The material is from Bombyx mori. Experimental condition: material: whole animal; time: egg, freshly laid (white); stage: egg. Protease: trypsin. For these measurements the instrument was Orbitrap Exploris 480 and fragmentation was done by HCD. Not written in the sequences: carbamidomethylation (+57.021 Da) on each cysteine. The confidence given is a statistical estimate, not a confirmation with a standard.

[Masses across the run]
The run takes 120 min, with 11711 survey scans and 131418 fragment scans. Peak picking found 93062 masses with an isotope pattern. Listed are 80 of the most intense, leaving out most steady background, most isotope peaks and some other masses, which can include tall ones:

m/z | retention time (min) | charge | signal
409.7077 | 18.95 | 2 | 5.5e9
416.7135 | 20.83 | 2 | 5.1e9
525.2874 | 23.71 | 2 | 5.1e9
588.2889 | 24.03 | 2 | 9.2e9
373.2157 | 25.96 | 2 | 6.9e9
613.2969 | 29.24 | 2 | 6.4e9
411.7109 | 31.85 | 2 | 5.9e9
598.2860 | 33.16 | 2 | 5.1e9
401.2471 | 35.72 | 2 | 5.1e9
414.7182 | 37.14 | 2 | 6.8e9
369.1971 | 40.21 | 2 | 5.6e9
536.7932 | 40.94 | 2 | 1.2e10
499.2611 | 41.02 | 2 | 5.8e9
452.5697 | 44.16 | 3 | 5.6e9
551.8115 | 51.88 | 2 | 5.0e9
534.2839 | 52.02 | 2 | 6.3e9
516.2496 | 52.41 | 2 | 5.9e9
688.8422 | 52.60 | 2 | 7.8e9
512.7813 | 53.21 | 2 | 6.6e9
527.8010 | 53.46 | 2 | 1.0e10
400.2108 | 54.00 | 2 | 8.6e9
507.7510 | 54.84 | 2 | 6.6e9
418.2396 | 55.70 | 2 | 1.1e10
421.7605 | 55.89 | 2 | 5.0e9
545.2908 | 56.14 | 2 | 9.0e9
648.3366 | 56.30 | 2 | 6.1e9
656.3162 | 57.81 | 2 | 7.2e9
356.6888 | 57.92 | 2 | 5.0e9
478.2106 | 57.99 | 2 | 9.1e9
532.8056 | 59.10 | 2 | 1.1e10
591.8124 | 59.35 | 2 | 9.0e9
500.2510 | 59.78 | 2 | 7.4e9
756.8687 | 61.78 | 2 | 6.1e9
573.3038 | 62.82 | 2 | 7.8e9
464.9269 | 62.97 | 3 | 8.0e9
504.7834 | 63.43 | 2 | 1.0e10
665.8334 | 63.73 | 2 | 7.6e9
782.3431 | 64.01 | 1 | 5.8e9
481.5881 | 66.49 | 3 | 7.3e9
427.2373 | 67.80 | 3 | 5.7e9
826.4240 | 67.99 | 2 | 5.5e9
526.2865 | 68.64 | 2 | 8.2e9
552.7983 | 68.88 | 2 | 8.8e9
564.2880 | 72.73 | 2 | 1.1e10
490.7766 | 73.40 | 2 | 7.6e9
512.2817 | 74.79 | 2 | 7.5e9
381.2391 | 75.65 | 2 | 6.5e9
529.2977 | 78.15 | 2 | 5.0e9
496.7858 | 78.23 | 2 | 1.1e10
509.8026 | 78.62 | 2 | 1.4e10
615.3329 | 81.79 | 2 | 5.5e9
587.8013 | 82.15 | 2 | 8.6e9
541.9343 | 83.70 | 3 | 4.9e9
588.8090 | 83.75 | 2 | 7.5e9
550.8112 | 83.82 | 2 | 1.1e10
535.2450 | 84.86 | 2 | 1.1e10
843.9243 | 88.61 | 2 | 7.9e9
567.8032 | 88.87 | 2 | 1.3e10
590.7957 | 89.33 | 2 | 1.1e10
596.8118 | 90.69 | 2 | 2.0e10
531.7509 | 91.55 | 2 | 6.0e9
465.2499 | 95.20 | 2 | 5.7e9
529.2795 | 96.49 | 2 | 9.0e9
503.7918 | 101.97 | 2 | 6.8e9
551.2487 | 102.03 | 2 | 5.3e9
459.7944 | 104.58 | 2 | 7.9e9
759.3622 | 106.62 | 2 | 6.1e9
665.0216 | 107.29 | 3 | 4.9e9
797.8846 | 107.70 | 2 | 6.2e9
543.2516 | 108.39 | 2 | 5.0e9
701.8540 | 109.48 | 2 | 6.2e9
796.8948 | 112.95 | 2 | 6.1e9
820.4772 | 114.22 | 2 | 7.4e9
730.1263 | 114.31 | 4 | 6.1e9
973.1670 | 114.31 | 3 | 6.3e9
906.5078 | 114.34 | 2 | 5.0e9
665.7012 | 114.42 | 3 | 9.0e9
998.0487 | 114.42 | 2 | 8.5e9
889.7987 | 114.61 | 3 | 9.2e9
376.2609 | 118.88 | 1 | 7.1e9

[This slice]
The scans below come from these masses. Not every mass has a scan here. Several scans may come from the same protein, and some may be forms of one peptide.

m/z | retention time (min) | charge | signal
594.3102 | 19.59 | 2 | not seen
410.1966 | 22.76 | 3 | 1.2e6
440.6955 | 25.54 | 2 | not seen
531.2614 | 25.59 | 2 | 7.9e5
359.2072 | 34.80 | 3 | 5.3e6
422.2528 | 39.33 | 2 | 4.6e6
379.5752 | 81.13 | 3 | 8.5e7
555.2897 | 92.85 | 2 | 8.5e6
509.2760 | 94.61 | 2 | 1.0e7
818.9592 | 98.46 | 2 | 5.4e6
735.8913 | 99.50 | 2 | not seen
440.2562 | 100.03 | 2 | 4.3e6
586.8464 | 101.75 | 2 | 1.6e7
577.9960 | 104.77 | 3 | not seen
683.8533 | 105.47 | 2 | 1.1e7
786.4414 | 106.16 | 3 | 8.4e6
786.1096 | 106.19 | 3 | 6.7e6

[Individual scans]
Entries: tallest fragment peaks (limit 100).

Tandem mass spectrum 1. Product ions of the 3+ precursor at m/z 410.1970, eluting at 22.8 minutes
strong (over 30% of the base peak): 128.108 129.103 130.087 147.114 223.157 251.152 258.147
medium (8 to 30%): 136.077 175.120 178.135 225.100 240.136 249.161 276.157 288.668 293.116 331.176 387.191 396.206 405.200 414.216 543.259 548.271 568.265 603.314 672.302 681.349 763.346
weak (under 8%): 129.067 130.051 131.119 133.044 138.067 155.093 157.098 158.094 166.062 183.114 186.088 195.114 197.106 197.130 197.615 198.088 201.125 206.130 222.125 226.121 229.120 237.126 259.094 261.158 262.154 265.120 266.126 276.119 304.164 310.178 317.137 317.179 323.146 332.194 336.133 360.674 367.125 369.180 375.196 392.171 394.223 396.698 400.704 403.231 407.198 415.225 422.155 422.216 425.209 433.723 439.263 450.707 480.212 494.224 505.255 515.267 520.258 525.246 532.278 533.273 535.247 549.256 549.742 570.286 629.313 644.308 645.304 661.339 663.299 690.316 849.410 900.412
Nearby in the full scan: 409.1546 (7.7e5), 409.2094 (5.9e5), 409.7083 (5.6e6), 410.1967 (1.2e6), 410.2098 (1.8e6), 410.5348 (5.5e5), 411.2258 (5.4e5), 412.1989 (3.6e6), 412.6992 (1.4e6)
Assigned peaks:
175.12 y_1 +R
304.16 y_2 +E
403.23 y_3 +V
532.28 y_4 +E
603.31 y_5 +A
763.35 y_6 +C
900.41 y_7 +H
450.71 y_7^2
494.22 y_8^2 +S
158.09 y_1-NH3
549.74 y_9-NH3^2
133.04 immonium C(cam)
Candidates:
#1 LQSHCAEVER, 90%
Source protein: Rabankyrin-5 (A0A8R2R314)

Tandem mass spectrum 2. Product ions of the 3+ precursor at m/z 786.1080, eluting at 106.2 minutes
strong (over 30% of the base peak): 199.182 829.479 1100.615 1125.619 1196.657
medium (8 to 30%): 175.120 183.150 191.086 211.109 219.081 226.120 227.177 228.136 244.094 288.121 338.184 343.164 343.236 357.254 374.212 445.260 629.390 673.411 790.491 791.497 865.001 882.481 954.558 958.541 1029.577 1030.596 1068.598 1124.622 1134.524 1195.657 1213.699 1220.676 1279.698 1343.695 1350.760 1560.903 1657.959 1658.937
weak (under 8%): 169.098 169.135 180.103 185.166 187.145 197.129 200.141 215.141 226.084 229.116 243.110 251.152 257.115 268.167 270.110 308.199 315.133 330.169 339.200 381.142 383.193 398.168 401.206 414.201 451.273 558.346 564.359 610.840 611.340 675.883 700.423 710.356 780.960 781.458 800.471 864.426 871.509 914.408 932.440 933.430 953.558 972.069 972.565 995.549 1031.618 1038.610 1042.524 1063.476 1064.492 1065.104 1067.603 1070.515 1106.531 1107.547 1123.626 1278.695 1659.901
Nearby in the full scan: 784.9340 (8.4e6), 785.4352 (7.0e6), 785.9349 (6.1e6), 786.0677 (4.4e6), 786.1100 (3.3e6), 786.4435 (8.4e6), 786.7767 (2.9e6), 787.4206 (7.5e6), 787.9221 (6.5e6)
Assigned peaks:
175.12 y_1 +R
800.47 y_7
871.51 y_8 +A
958.54 y_9 +S
1029.58 y_10 +A
1100.62 y_11 +A
1213.70 y_12 +L
1350.76 y_13 +H
675.88 y_13^2
1560.90 y_15 +PL
780.96 y_15^2
1657.96 y_16 +P
829.48 y_16^2
865.00 y_17^2 +A
972.07 y_19^2 +TL
1065.10 y_21^2 +DA
228.14 b_2 +VQ
343.16 b_3 +D
414.20 b_4 +A
211.11 b_2-NH3
1125.62 b_11-H2O
200.14 a_2
169.10 int(AP)
187.15 int(TL-CO)
197.13 int(TL-H2O)
199.18 int(LL-CO)
215.14 int(TL)
227.18 int(LL)
243.11 int(AGN)
244.09 int(QD)
251.15 int(LH)
270.11 int(DAT-H2O)
288.12 int(DAT)
308.20 int(PPL)
315.13 int(QDA)
401.21 int(DATL)
445.26 int(PPLH)
558.35 int(PPLHL)
781.46 y_15^2 M+1
972.57 y_19^2 M+1
Candidates:
#1 VQDATLAPPLHLAASAGNEVLLR, 99%
Source protein: Rabankyrin-5 (A0A8R2R314)
Probable second peptide in the scan: M(+15.99)RDMPIATMAPGALSFYQPLK (3+, m/z 785.40): y_3 357.25, y_7 882.48, b_8 932.44, b_9 1063.48, y_10 1123.63, b_10 1134.52, y_11 1220.68

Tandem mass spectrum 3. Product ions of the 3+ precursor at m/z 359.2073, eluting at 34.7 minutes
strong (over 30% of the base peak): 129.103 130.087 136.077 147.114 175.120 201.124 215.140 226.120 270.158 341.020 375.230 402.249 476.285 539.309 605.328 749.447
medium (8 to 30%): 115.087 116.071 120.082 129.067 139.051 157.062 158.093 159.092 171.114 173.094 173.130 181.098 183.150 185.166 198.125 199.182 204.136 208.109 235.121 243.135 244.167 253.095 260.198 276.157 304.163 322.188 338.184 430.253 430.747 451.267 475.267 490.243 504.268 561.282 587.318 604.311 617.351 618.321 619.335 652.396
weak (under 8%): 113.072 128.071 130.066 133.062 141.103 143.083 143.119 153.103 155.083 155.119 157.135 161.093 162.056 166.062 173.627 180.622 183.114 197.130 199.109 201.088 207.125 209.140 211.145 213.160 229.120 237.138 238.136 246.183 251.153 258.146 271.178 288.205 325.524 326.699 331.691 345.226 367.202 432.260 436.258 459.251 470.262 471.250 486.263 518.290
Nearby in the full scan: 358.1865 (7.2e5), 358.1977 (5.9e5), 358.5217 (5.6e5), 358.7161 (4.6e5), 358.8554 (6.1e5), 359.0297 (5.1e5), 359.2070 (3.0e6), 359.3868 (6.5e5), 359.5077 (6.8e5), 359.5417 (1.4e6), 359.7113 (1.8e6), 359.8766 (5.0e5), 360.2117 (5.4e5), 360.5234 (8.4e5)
Assigned peaks:
175.12 y_1 +R
345.23 y_3 +AV
402.25 y_4 +G
539.31 y_5 +H
270.16 y_5^2
652.40 y_6 +L
326.70 y_6^2
749.45 y_7 +P
375.23 y_7^2
325.52 y_9^3 +PQ
199.11 b_2 +TP
158.09 y_1-NH3
430.75 y_8-NH3^2
181.10 b_2-H2O
171.11 a_2
436.26 int(PQPL)
Candidates:
#1 TPQPLHGAVR, 99%
Source protein: Rabankyrin-5 (A0A8R2R314)

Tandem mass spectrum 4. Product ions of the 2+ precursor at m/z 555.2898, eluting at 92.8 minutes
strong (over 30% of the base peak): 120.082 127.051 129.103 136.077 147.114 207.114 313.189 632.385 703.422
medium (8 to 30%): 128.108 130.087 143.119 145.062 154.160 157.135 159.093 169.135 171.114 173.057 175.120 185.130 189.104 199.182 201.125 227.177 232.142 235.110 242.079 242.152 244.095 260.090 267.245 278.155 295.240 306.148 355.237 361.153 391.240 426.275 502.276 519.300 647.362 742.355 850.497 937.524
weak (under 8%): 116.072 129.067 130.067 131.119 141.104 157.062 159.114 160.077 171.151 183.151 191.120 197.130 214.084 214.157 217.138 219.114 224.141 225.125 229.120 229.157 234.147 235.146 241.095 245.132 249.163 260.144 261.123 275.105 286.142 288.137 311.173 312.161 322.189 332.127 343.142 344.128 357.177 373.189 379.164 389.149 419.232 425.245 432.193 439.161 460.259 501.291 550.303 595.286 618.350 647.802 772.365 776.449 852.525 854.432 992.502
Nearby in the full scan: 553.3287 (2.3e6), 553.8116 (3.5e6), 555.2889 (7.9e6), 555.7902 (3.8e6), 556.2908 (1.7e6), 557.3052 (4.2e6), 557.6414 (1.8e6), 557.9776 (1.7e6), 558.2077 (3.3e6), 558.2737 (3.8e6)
Assigned peaks:
147.11 y_1 +K
278.16 y_2 +M
391.24 y_3 +L
519.30 y_4 +Q
632.39 y_5 +L
703.42 y_6 +A
850.50 y_7 +F
937.52 y_8 +S
173.06 b_2 +GD
260.09 b_3 +S
129.10 y_1-H2O
130.09 y_1-NH3
260.14 y_2-H2O
501.29 y_4-H2O
502.28 y_4-NH3
460.26 y_8-H2O^2
242.08 b_3-H2O
389.15 b_4-H2O
145.06 a_2
288.14 int(SFA-H2O)
306.15 int(SFA)
313.19 int(ALQ)
355.24 int(LQL)
419.23 int(SFAL)
426.28 int(ALQL)
120.08 immonium F
Candidates:
#1 GDSFALQLMK, 99%
Source protein: Rabankyrin-5 (A0A8R2R314)

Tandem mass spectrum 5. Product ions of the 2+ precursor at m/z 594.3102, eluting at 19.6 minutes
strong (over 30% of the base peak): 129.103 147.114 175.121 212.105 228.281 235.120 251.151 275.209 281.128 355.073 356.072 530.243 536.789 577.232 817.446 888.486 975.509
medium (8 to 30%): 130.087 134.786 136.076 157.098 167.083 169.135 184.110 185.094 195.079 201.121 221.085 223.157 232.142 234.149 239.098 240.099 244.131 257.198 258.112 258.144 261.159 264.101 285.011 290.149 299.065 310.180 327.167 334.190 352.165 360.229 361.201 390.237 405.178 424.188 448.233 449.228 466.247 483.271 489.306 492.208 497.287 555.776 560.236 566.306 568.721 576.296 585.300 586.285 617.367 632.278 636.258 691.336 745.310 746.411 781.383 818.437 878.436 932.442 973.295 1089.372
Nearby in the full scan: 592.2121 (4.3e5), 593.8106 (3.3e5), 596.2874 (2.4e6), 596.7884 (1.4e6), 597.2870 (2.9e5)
Assigned peaks:
147.11 y_1 +K
275.21 y_2 +K
390.24 y_3 +D
489.31 y_4 +V
617.37 y_5 +Q
746.41 y_6 +E
817.45 y_7 +A
888.49 y_8 +A
975.51 y_9 +S
536.79 y_10^2 +P
212.11 b_2 +NP
129.10 y_1-H2O
130.09 y_1-NH3
257.20 y_2-H2O
195.08 b_2-NH3
281.13 b_3-H2O
352.17 b_4-H2O
424.19 b_5-NH3
184.11 a_2
585.30 prec-NH3^2
327.17 int(PSAA)
Candidates:
#1 NPSAAEQVDKK as its M+1 isotope, 99%
Source protein: Rabankyrin-5 (A0A8R2R314)

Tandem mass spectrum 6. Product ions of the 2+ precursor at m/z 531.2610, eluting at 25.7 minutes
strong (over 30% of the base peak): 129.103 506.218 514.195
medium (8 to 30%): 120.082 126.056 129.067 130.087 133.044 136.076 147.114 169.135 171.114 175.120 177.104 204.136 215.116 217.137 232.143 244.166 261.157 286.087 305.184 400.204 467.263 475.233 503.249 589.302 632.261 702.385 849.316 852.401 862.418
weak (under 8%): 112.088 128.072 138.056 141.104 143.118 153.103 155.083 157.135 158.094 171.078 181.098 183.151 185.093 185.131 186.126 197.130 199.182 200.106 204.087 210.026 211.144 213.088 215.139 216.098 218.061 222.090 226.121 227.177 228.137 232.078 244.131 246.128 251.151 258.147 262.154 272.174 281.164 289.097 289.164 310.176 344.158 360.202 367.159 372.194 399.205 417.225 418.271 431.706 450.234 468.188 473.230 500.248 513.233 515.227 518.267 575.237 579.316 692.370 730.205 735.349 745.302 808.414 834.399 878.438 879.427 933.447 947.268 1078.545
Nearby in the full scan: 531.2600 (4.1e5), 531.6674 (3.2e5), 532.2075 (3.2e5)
Assigned peaks:
147.11 y_1 +K
261.16 y_2 +N
518.27 y_4 +QE
589.30 y_5 +A
702.39 y_6 +L
862.42 y_7 +C
431.71 y_7^2
933.45 y_8 +A
129.07 b_2 +AG
200.11 b_3 +A
473.23 b_5 +CL
129.10 y_1-H2O
130.09 y_1-NH3
244.13 y_2-NH3
372.19 y_3-H2O
500.25 y_4-H2O
133.04 immonium C(cam)
Candidates:
#1 AGACLAQENK, 90%
Source protein: Rabankyrin-5 (A0A8R2R314)

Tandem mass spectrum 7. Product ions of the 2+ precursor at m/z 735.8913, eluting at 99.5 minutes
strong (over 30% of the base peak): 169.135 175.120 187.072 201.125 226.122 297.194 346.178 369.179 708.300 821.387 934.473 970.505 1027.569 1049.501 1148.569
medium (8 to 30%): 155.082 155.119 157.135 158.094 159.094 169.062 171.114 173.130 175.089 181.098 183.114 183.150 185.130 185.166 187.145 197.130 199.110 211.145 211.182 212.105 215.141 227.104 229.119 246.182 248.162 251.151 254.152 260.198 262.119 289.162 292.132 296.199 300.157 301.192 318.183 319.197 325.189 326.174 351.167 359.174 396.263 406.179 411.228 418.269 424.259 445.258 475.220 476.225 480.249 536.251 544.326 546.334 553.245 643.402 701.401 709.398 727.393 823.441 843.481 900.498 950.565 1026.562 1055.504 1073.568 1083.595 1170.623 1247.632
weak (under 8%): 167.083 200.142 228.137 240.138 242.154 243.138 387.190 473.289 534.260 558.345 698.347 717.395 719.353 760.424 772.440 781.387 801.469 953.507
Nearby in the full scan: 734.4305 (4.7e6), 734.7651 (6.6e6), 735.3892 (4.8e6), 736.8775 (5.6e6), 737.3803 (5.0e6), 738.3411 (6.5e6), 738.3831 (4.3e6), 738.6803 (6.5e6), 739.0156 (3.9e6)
Assigned peaks:
248.16 y_2 +TK
319.20 y_3 +A
418.27 y_4 +V
546.33 y_5 +Q
709.40 y_6 +Y
823.44 y_7 +N
970.51 y_8 +F
1083.60 y_9 +I
1170.62 y_10 +S
187.07 b_2 +EG
300.16 b_3 +I
387.19 b_4 +S
301.19 y_3-H2O
169.06 b_2-H2O
369.18 b_4-H2O
Candidates:
#1 EGISIFNYQVATK as its M+1 isotope, 99%
Source protein: Rabankyrin-5 (A0A8R2R314)

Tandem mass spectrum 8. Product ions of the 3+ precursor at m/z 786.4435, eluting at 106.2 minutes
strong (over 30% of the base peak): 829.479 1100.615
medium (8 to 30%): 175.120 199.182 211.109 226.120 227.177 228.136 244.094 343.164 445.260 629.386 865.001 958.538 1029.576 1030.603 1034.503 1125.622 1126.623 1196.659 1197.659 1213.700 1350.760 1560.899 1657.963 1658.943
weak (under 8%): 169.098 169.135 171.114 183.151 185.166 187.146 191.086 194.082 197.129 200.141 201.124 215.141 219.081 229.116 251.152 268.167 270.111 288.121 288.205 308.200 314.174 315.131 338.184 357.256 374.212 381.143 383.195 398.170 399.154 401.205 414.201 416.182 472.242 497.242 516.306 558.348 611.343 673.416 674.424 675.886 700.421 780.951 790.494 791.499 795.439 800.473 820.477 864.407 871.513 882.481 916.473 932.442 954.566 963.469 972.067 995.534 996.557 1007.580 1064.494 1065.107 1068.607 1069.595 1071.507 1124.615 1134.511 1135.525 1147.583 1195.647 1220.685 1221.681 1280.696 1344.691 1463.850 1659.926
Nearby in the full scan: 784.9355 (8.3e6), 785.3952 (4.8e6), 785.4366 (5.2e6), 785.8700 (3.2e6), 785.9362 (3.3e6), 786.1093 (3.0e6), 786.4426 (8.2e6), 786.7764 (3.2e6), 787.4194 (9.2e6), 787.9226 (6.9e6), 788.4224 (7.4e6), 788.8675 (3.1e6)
Assigned peaks:
175.12 y_1 +R
288.21 y_2 +L
800.47 y_7
871.51 y_8 +A
958.54 y_9 +S
1029.58 y_10 +A
1100.62 y_11 +A
1213.70 y_12 +L
1350.76 y_13 +H
675.89 y_13^2
1463.85 y_14 +L
1560.90 y_15 +P
780.95 y_15^2
1657.96 y_16 +P
829.48 y_16^2
865.00 y_17^2 +A
972.07 y_19^2 +TL
1007.58 y_20^2 +A
1065.11 y_21^2 +D
228.14 b_2 +VQ
343.16 b_3 +D
414.20 b_4 +A
1196.66 y_12-NH3
820.48 y_16-H2O^2
211.11 b_2-NH3
497.24 b_5-H2O
1125.62 b_11-H2O
200.14 a_2
169.10 int(AP)
187.15 int(TL-CO)
197.13 int(TL-H2O)
199.18 int(LL-CO)
215.14 int(TL)
227.18 int(LL)
244.09 int(QD)
251.15 int(LH)
270.11 int(DAT-H2O)
288.12 int(DAT)
308.20 int(PPL)
315.13 int(QDA)
401.21 int(DATL)
416.18 int(QDAT)
445.26 int(PPLH)
558.35 int(PPLHL)
629.39 int(PPLHLA)
1126.62 b_11-H2O M+1
1197.66 y_12-NH3 M+1
Candidates:
#1 VQDATLAPPLHLAASAGNEVLLR as its M+1 isotope, 99%
Source protein: Rabankyrin-5 (A0A8R2R314)

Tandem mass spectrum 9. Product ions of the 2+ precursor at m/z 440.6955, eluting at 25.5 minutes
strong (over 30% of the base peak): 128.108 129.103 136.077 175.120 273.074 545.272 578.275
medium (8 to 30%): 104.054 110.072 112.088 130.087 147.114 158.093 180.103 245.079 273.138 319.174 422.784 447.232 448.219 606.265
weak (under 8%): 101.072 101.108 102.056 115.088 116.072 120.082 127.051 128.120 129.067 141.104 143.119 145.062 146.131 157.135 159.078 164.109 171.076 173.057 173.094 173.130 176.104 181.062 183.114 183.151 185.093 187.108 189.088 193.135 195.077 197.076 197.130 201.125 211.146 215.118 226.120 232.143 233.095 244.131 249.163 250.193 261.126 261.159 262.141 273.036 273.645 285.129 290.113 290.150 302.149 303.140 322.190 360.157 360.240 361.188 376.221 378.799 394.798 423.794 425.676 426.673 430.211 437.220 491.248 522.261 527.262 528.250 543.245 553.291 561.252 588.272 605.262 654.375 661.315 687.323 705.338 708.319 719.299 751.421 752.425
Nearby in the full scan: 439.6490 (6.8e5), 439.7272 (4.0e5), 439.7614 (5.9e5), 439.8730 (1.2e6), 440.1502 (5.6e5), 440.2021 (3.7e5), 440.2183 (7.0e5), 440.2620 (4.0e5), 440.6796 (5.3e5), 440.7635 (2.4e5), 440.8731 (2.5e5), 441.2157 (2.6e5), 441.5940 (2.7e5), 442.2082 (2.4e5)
Assigned peaks:
175.12 y_1 +R
290.15 y_2 +D
361.19 y_3 +A
448.22 y_4 +S
545.27 y_5 +P
273.14 y_5^2
708.32 y_6 +Y
173.06 b_2 +GD
158.09 y_1-NH3
430.21 y_4-H2O
527.26 y_5-H2O
528.25 y_5-NH3
145.06 a_2
112.09 immonium R-NH3
136.08 immonium Y
Candidates:
#1 GDYPSADR, 95%
Source protein: Rabankyrin-5 (A0A8R2R314)

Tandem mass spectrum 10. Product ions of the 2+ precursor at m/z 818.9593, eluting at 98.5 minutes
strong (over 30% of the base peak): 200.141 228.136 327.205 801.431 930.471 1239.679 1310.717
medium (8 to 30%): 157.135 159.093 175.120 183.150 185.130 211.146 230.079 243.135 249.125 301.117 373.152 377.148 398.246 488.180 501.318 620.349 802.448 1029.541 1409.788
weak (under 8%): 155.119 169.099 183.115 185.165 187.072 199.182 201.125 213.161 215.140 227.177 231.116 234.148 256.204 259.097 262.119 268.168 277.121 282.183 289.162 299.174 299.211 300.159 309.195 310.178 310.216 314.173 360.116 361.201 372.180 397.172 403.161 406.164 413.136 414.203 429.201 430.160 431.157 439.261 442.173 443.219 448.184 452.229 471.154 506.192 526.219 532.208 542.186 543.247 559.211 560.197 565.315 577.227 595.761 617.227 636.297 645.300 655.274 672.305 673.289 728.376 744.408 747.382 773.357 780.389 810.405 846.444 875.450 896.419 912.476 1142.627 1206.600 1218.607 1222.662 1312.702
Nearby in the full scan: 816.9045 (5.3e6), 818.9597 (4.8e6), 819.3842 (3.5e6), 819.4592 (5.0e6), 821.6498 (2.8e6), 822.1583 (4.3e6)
Assigned peaks:
175.12 y_1 +R
501.32 y_4 +INV
744.41 y_7 +GAD
801.43 y_8 +G
930.47 y_9 +E
1029.54 y_10 +V
1142.63 y_11 +L
1239.68 y_12 +P
620.35 y_12^2
1310.72 y_13 +A
1409.79 y_14 +V
228.14 b_2 +NL
327.21 b_3 +V
398.25 b_4 +A
1222.66 y_12-NH3
309.20 b_3-H2O
310.18 b_3-NH3
200.14 a_2
299.21 a_3
169.10 int(AP)
183.15 int(PL-CO)
185.17 int(LV-CO)
187.07 int(EG)
211.15 int(PL)
213.16 int(LV)
268.17 int(VAP)
282.18 int(APL)
300.16 int(ADI)
301.12 int(GGAD)
310.22 int(PLV)
414.20 int(ADIN)
439.26 int(PLVE)
Candidates:
#1 NLVAPLVEGGADINVR, 99%
Source protein: Rabankyrin-5 (A0A8R2R314)

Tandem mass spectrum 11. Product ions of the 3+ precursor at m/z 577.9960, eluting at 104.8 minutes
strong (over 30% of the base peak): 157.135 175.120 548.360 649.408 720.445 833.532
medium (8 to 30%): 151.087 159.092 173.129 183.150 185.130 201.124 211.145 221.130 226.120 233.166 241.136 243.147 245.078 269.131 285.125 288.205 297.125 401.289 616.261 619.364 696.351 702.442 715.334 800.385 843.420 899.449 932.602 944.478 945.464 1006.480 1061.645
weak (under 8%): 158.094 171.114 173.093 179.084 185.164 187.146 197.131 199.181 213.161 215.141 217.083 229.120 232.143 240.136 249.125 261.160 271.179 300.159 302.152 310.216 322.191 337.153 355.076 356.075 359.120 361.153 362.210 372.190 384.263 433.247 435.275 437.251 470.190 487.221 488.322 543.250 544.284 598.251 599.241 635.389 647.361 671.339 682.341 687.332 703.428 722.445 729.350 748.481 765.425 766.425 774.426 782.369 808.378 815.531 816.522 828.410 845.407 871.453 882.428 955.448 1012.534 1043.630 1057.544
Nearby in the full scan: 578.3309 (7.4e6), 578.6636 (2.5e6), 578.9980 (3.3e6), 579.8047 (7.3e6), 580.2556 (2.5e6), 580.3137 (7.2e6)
Assigned peaks:
175.12 y_1 +R
288.21 y_2 +I
401.29 y_3 +L
548.36 y_4 +F
649.41 y_5 +T
720.45 y_6 +A
833.53 y_7 +L
932.60 y_8 +V
1061.65 y_9 +E
774.43 y_13^2
185.13 b_2 +AI
300.16 b_3 +D
543.25 b_5 +EN
671.34 b_6 +K
800.39 b_7 +E
899.45 b_8 +V
1012.53 b_9 +L
158.09 y_1-NH3
271.18 y_2-NH3
384.26 y_3-NH3
702.44 y_6-H2O
703.43 y_6-NH3
1043.63 y_9-H2O
765.43 y_13-H2O^2
782.37 b_7-H2O
882.43 b_8-NH3
157.14 a_2
871.45 a_8
173.09 int(AT)
185.16 int(VL-CO)
201.12 int(ID-CO)
213.16 int(VL)
217.08 int(DE-CO)
221.13 int(TF-CO)
229.12 int(ID)
233.17 int(FL-CO)
243.15 int(NK)
245.08 int(DE)
249.13 int(TF)
261.16 int(FL)
359.12 int(DEN)
362.21 int(TFL)
372.19 int(ENK)
433.25 int(LATF)
487.22 int(DENK)
Candidates:
#1 AIDENKEVLATFLIR, 99%
Source protein: Rabankyrin-5 (A0A8R2R314)

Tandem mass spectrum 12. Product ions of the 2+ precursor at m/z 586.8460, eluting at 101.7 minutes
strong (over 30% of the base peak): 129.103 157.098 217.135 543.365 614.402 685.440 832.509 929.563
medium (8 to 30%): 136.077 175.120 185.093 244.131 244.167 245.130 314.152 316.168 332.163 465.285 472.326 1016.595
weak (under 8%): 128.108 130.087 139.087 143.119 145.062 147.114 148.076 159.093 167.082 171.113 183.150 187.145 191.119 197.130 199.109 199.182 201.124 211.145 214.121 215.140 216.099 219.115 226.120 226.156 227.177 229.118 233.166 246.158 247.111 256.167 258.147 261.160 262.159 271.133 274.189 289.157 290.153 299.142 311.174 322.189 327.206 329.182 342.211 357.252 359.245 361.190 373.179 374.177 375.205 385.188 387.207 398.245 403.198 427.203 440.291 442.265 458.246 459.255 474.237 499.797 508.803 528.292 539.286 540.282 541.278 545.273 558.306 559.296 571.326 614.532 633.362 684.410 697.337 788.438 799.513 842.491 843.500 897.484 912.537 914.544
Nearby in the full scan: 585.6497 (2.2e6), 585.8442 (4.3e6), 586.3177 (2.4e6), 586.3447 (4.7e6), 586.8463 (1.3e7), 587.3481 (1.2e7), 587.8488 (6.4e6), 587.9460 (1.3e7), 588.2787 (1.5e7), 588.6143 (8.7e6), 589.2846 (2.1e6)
Assigned peaks:
175.12 y_1 +R
246.16 y_2 +A
359.25 y_3 +I
472.33 y_4 +L
543.37 y_5 +A
614.40 y_6 +A
685.44 y_7 +A
832.51 y_8 +F
929.56 y_9 +P
465.29 y_9^2
1016.60 y_10 +S
508.80 y_10^2
157.10 b_2 +GV
244.13 b_3 +S
559.30 b_6 +PFA
912.54 y_9-NH3
499.80 y_10-H2O^2
139.09 b_2-H2O
226.12 b_3-H2O
541.28 b_6-H2O
129.10 a_2
167.08 int(SP-H2O)
185.09 int(SP)
191.12 int(FA-CO)
199.18 int(LI-CO)
214.12 int(AAA)
217.14 int(PF-CO)
219.12 int(FA)
227.18 int(LI)
245.13 int(PF)
256.17 int(AAL)
290.15 int(FAA)
314.15 int(SPF-H2O)
316.17 int(PFA)
327.21 int(AAAL)
332.16 int(SPF)
361.19 int(FAAA)
387.21 int(PFAA)
403.20 int(SPFA)
458.25 int(PFAAA)
571.33 int(PFAAAL)
Candidates:
#1 GVSPFAAALIAR, 99%
Source protein: Rabankyrin-5 (A0A8R2R314)

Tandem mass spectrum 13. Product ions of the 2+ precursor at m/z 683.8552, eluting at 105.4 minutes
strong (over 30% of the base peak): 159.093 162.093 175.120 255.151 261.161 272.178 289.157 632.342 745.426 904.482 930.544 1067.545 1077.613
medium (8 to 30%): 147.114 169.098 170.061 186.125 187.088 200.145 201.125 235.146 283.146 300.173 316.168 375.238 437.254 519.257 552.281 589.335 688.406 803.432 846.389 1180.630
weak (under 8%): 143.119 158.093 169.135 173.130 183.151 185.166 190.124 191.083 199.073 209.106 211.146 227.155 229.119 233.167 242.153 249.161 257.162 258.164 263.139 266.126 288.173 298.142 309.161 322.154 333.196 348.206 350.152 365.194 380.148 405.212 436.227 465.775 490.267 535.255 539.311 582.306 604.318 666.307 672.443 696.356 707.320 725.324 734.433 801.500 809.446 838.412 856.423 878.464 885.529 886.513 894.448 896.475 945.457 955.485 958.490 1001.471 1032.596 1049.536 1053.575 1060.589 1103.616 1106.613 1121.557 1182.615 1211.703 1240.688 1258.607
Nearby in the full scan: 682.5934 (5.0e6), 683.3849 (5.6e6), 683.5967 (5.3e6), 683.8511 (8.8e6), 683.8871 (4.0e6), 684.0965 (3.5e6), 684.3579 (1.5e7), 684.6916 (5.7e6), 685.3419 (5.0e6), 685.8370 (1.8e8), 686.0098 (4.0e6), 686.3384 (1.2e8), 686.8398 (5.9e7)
Assigned peaks:
175.12 y_1 +R
375.24 y_3 +LS
490.27 y_4 +D
589.34 y_5 +V
688.41 y_6 +V
803.43 y_7 +D
904.48 y_8 +T
1067.55 y_9 +Y
1180.63 y_10 +L
300.17 b_2 +WL
158.09 y_1-NH3
1049.54 y_9-H2O
582.31 y_10-NH3^2
272.18 a_2
380.15 int(YTD)
159.09 immonium W
Candidates:
#1 WLYTDVVDLSR, 99%
Source protein: Rabankyrin-5 (A0A8R2R314)

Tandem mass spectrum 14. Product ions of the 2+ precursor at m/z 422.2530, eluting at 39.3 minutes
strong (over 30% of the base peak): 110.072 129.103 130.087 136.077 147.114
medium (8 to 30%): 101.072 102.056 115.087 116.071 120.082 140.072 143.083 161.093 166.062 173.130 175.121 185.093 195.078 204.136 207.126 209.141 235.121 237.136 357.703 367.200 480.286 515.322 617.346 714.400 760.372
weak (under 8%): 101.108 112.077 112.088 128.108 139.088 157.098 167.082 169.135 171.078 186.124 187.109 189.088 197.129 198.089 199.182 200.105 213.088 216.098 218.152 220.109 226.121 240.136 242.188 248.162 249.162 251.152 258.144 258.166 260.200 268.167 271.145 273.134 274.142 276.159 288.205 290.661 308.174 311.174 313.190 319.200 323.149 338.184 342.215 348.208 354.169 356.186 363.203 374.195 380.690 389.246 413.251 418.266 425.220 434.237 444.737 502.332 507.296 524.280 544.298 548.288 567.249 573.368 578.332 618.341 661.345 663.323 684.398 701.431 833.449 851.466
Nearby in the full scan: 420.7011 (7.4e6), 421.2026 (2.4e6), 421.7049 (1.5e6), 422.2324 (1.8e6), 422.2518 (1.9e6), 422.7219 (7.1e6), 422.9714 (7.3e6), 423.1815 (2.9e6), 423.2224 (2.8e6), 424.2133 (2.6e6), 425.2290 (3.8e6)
Assigned peaks:
147.11 y_1 +K
276.16 y_2 +E
389.25 y_3 +L
502.33 y_4 +I
573.37 y_5 +A
701.43 y_6 +Q
143.08 b_2 +AA
271.15 b_3 +Q
129.10 y_1-H2O
130.09 y_1-NH3
258.14 y_2-H2O
684.40 y_6-NH3
342.22 y_6-H2O^2
115.09 a_2
413.25 prec-H2O^2
101.07 immonium Q
101.11 immonium K
102.06 immonium E
Candidates:
#1 AAQAILEK, 99%
Source protein: Rabankyrin-5 (A0A8R2R314)

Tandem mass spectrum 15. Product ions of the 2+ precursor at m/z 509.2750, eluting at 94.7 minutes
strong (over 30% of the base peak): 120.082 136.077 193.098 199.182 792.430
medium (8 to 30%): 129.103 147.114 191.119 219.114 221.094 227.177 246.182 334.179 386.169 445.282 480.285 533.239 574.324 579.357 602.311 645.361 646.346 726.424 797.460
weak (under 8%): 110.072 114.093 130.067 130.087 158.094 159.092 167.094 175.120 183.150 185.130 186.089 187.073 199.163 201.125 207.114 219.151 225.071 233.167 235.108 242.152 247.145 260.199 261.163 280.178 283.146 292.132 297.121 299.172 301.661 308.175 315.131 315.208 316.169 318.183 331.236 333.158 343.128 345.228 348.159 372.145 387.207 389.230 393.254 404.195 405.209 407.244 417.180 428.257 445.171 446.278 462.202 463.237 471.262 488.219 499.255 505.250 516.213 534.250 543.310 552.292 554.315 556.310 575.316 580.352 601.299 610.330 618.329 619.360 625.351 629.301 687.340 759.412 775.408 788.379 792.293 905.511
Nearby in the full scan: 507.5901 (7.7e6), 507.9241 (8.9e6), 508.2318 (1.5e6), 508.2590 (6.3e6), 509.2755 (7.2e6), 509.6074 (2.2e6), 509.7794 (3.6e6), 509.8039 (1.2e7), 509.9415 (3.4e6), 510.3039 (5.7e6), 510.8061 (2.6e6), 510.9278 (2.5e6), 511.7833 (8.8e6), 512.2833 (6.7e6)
Assigned peaks:
147.11 y_1 +K
246.18 y_2 +V
393.25 y_3 +F
480.29 y_4 +S
579.36 y_5 +V
726.42 y_6 +F
797.46 y_7 +A
221.09 b_2 +GY
292.13 b_3 +A
129.10 y_1-H2O
130.09 y_1-NH3
193.10 a_2
316.17 int(FVS-H2O)
318.18 int(AFV)
334.18 int(FVS)
120.08 immonium F
136.08 immonium Y
Candidates:
#1 GYAFVSFVK, 99%
Source protein: Nucleolysin TIAR protein (692439, Q0N2S1)
Probable second peptide in the scan: LIFAENAIK (2+, m/z 509.80): b_2 227.18, y_2 260.20, y_3 331.24, b_4 445.28, b_5 574.32, y_6 645.36, b_7 759.41, y_7 792.43, y_8 905.51

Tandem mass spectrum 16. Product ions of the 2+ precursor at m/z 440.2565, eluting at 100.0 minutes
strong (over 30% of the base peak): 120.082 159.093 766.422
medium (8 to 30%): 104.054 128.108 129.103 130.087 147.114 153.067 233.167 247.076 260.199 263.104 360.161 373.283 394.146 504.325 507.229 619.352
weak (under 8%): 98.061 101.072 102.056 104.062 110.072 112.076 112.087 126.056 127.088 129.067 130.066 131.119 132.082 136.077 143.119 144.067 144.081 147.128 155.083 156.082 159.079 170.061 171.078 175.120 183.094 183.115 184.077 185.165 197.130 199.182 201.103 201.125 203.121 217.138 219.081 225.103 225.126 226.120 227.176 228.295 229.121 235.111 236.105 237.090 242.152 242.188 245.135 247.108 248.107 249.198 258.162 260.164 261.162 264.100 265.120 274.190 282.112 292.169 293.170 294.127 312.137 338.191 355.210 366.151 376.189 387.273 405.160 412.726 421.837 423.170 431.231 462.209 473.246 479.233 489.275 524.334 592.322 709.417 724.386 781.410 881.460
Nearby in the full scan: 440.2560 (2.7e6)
Assigned peaks:
147.11 y_1 +K
260.20 y_2 +L
373.28 y_3 +L
504.33 y_4 +M
619.35 y_5 +D
766.42 y_6 +F
261.16 b_2 +IF
376.19 b_3 +D
507.23 b_4 +M
129.10 y_1-H2O
130.09 y_1-NH3
242.19 y_2-H2O
233.17 a_2
479.23 a_4
360.16 int(DML)
394.15 int(FDM)
473.25 int(DMLL)
104.05 immonium M
120.08 immonium F
Candidates:
#1 IFDMLLK, 99%
Source protein: Rabankyrin-5 (A0A8R2R314)

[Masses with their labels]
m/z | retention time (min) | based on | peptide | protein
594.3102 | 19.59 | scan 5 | NPSAAEQVDKK as its M+1 isotope | Rabankyrin-5 (A0A8R2R314)
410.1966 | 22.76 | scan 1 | LQSHCAEVER | Rabankyrin-5 (A0A8R2R314)
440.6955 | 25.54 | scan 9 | GDYPSADR | Rabankyrin-5 (A0A8R2R314)
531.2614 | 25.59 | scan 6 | AGACLAQENK | Rabankyrin-5 (A0A8R2R314)
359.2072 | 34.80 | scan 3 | TPQPLHGAVR | Rabankyrin-5 (A0A8R2R314)
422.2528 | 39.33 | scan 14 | AAQAILEK | Rabankyrin-5 (A0A8R2R314)
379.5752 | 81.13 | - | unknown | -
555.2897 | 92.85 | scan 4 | GDSFALQLMK | Rabankyrin-5 (A0A8R2R314)
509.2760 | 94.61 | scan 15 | GYAFVSFVK | Nucleolysin TIAR protein (Q0N2S1)
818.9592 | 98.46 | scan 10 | NLVAPLVEGGADINVR | Rabankyrin-5 (A0A8R2R314)
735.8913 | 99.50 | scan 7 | EGISIFNYQVATK as its M+1 isotope | Rabankyrin-5 (A0A8R2R314)
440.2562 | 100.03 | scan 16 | IFDMLLK | Rabankyrin-5 (A0A8R2R314)
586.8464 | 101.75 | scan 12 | GVSPFAAALIAR | Rabankyrin-5 (A0A8R2R314)
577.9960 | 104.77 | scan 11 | AIDENKEVLATFLIR | Rabankyrin-5 (A0A8R2R314)
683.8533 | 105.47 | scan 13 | WLYTDVVDLSR | Rabankyrin-5 (A0A8R2R314)
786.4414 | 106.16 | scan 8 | VQDATLAPPLHLAASAGNEVLLR as its M+1 isotope | Rabankyrin-5 (A0A8R2R314)
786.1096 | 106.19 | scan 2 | VQDATLAPPLHLAASAGNEVLLR | Rabankyrin-5 (A0A8R2R314)

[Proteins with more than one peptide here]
- Scans 1, 2, 3, 4, 5, 6, 7, 8, 9, 10, 11, 12, 13, 14 and 16: 14 peptides of Rabankyrin-5 (A0A8R2R314). These scans cover residues 23-32, 119-139, 217-226, 381-387, 581-588, 637-652, 766-780, 871-882, 886-904, 935-957 and 1100-1122 of its 1202 residues.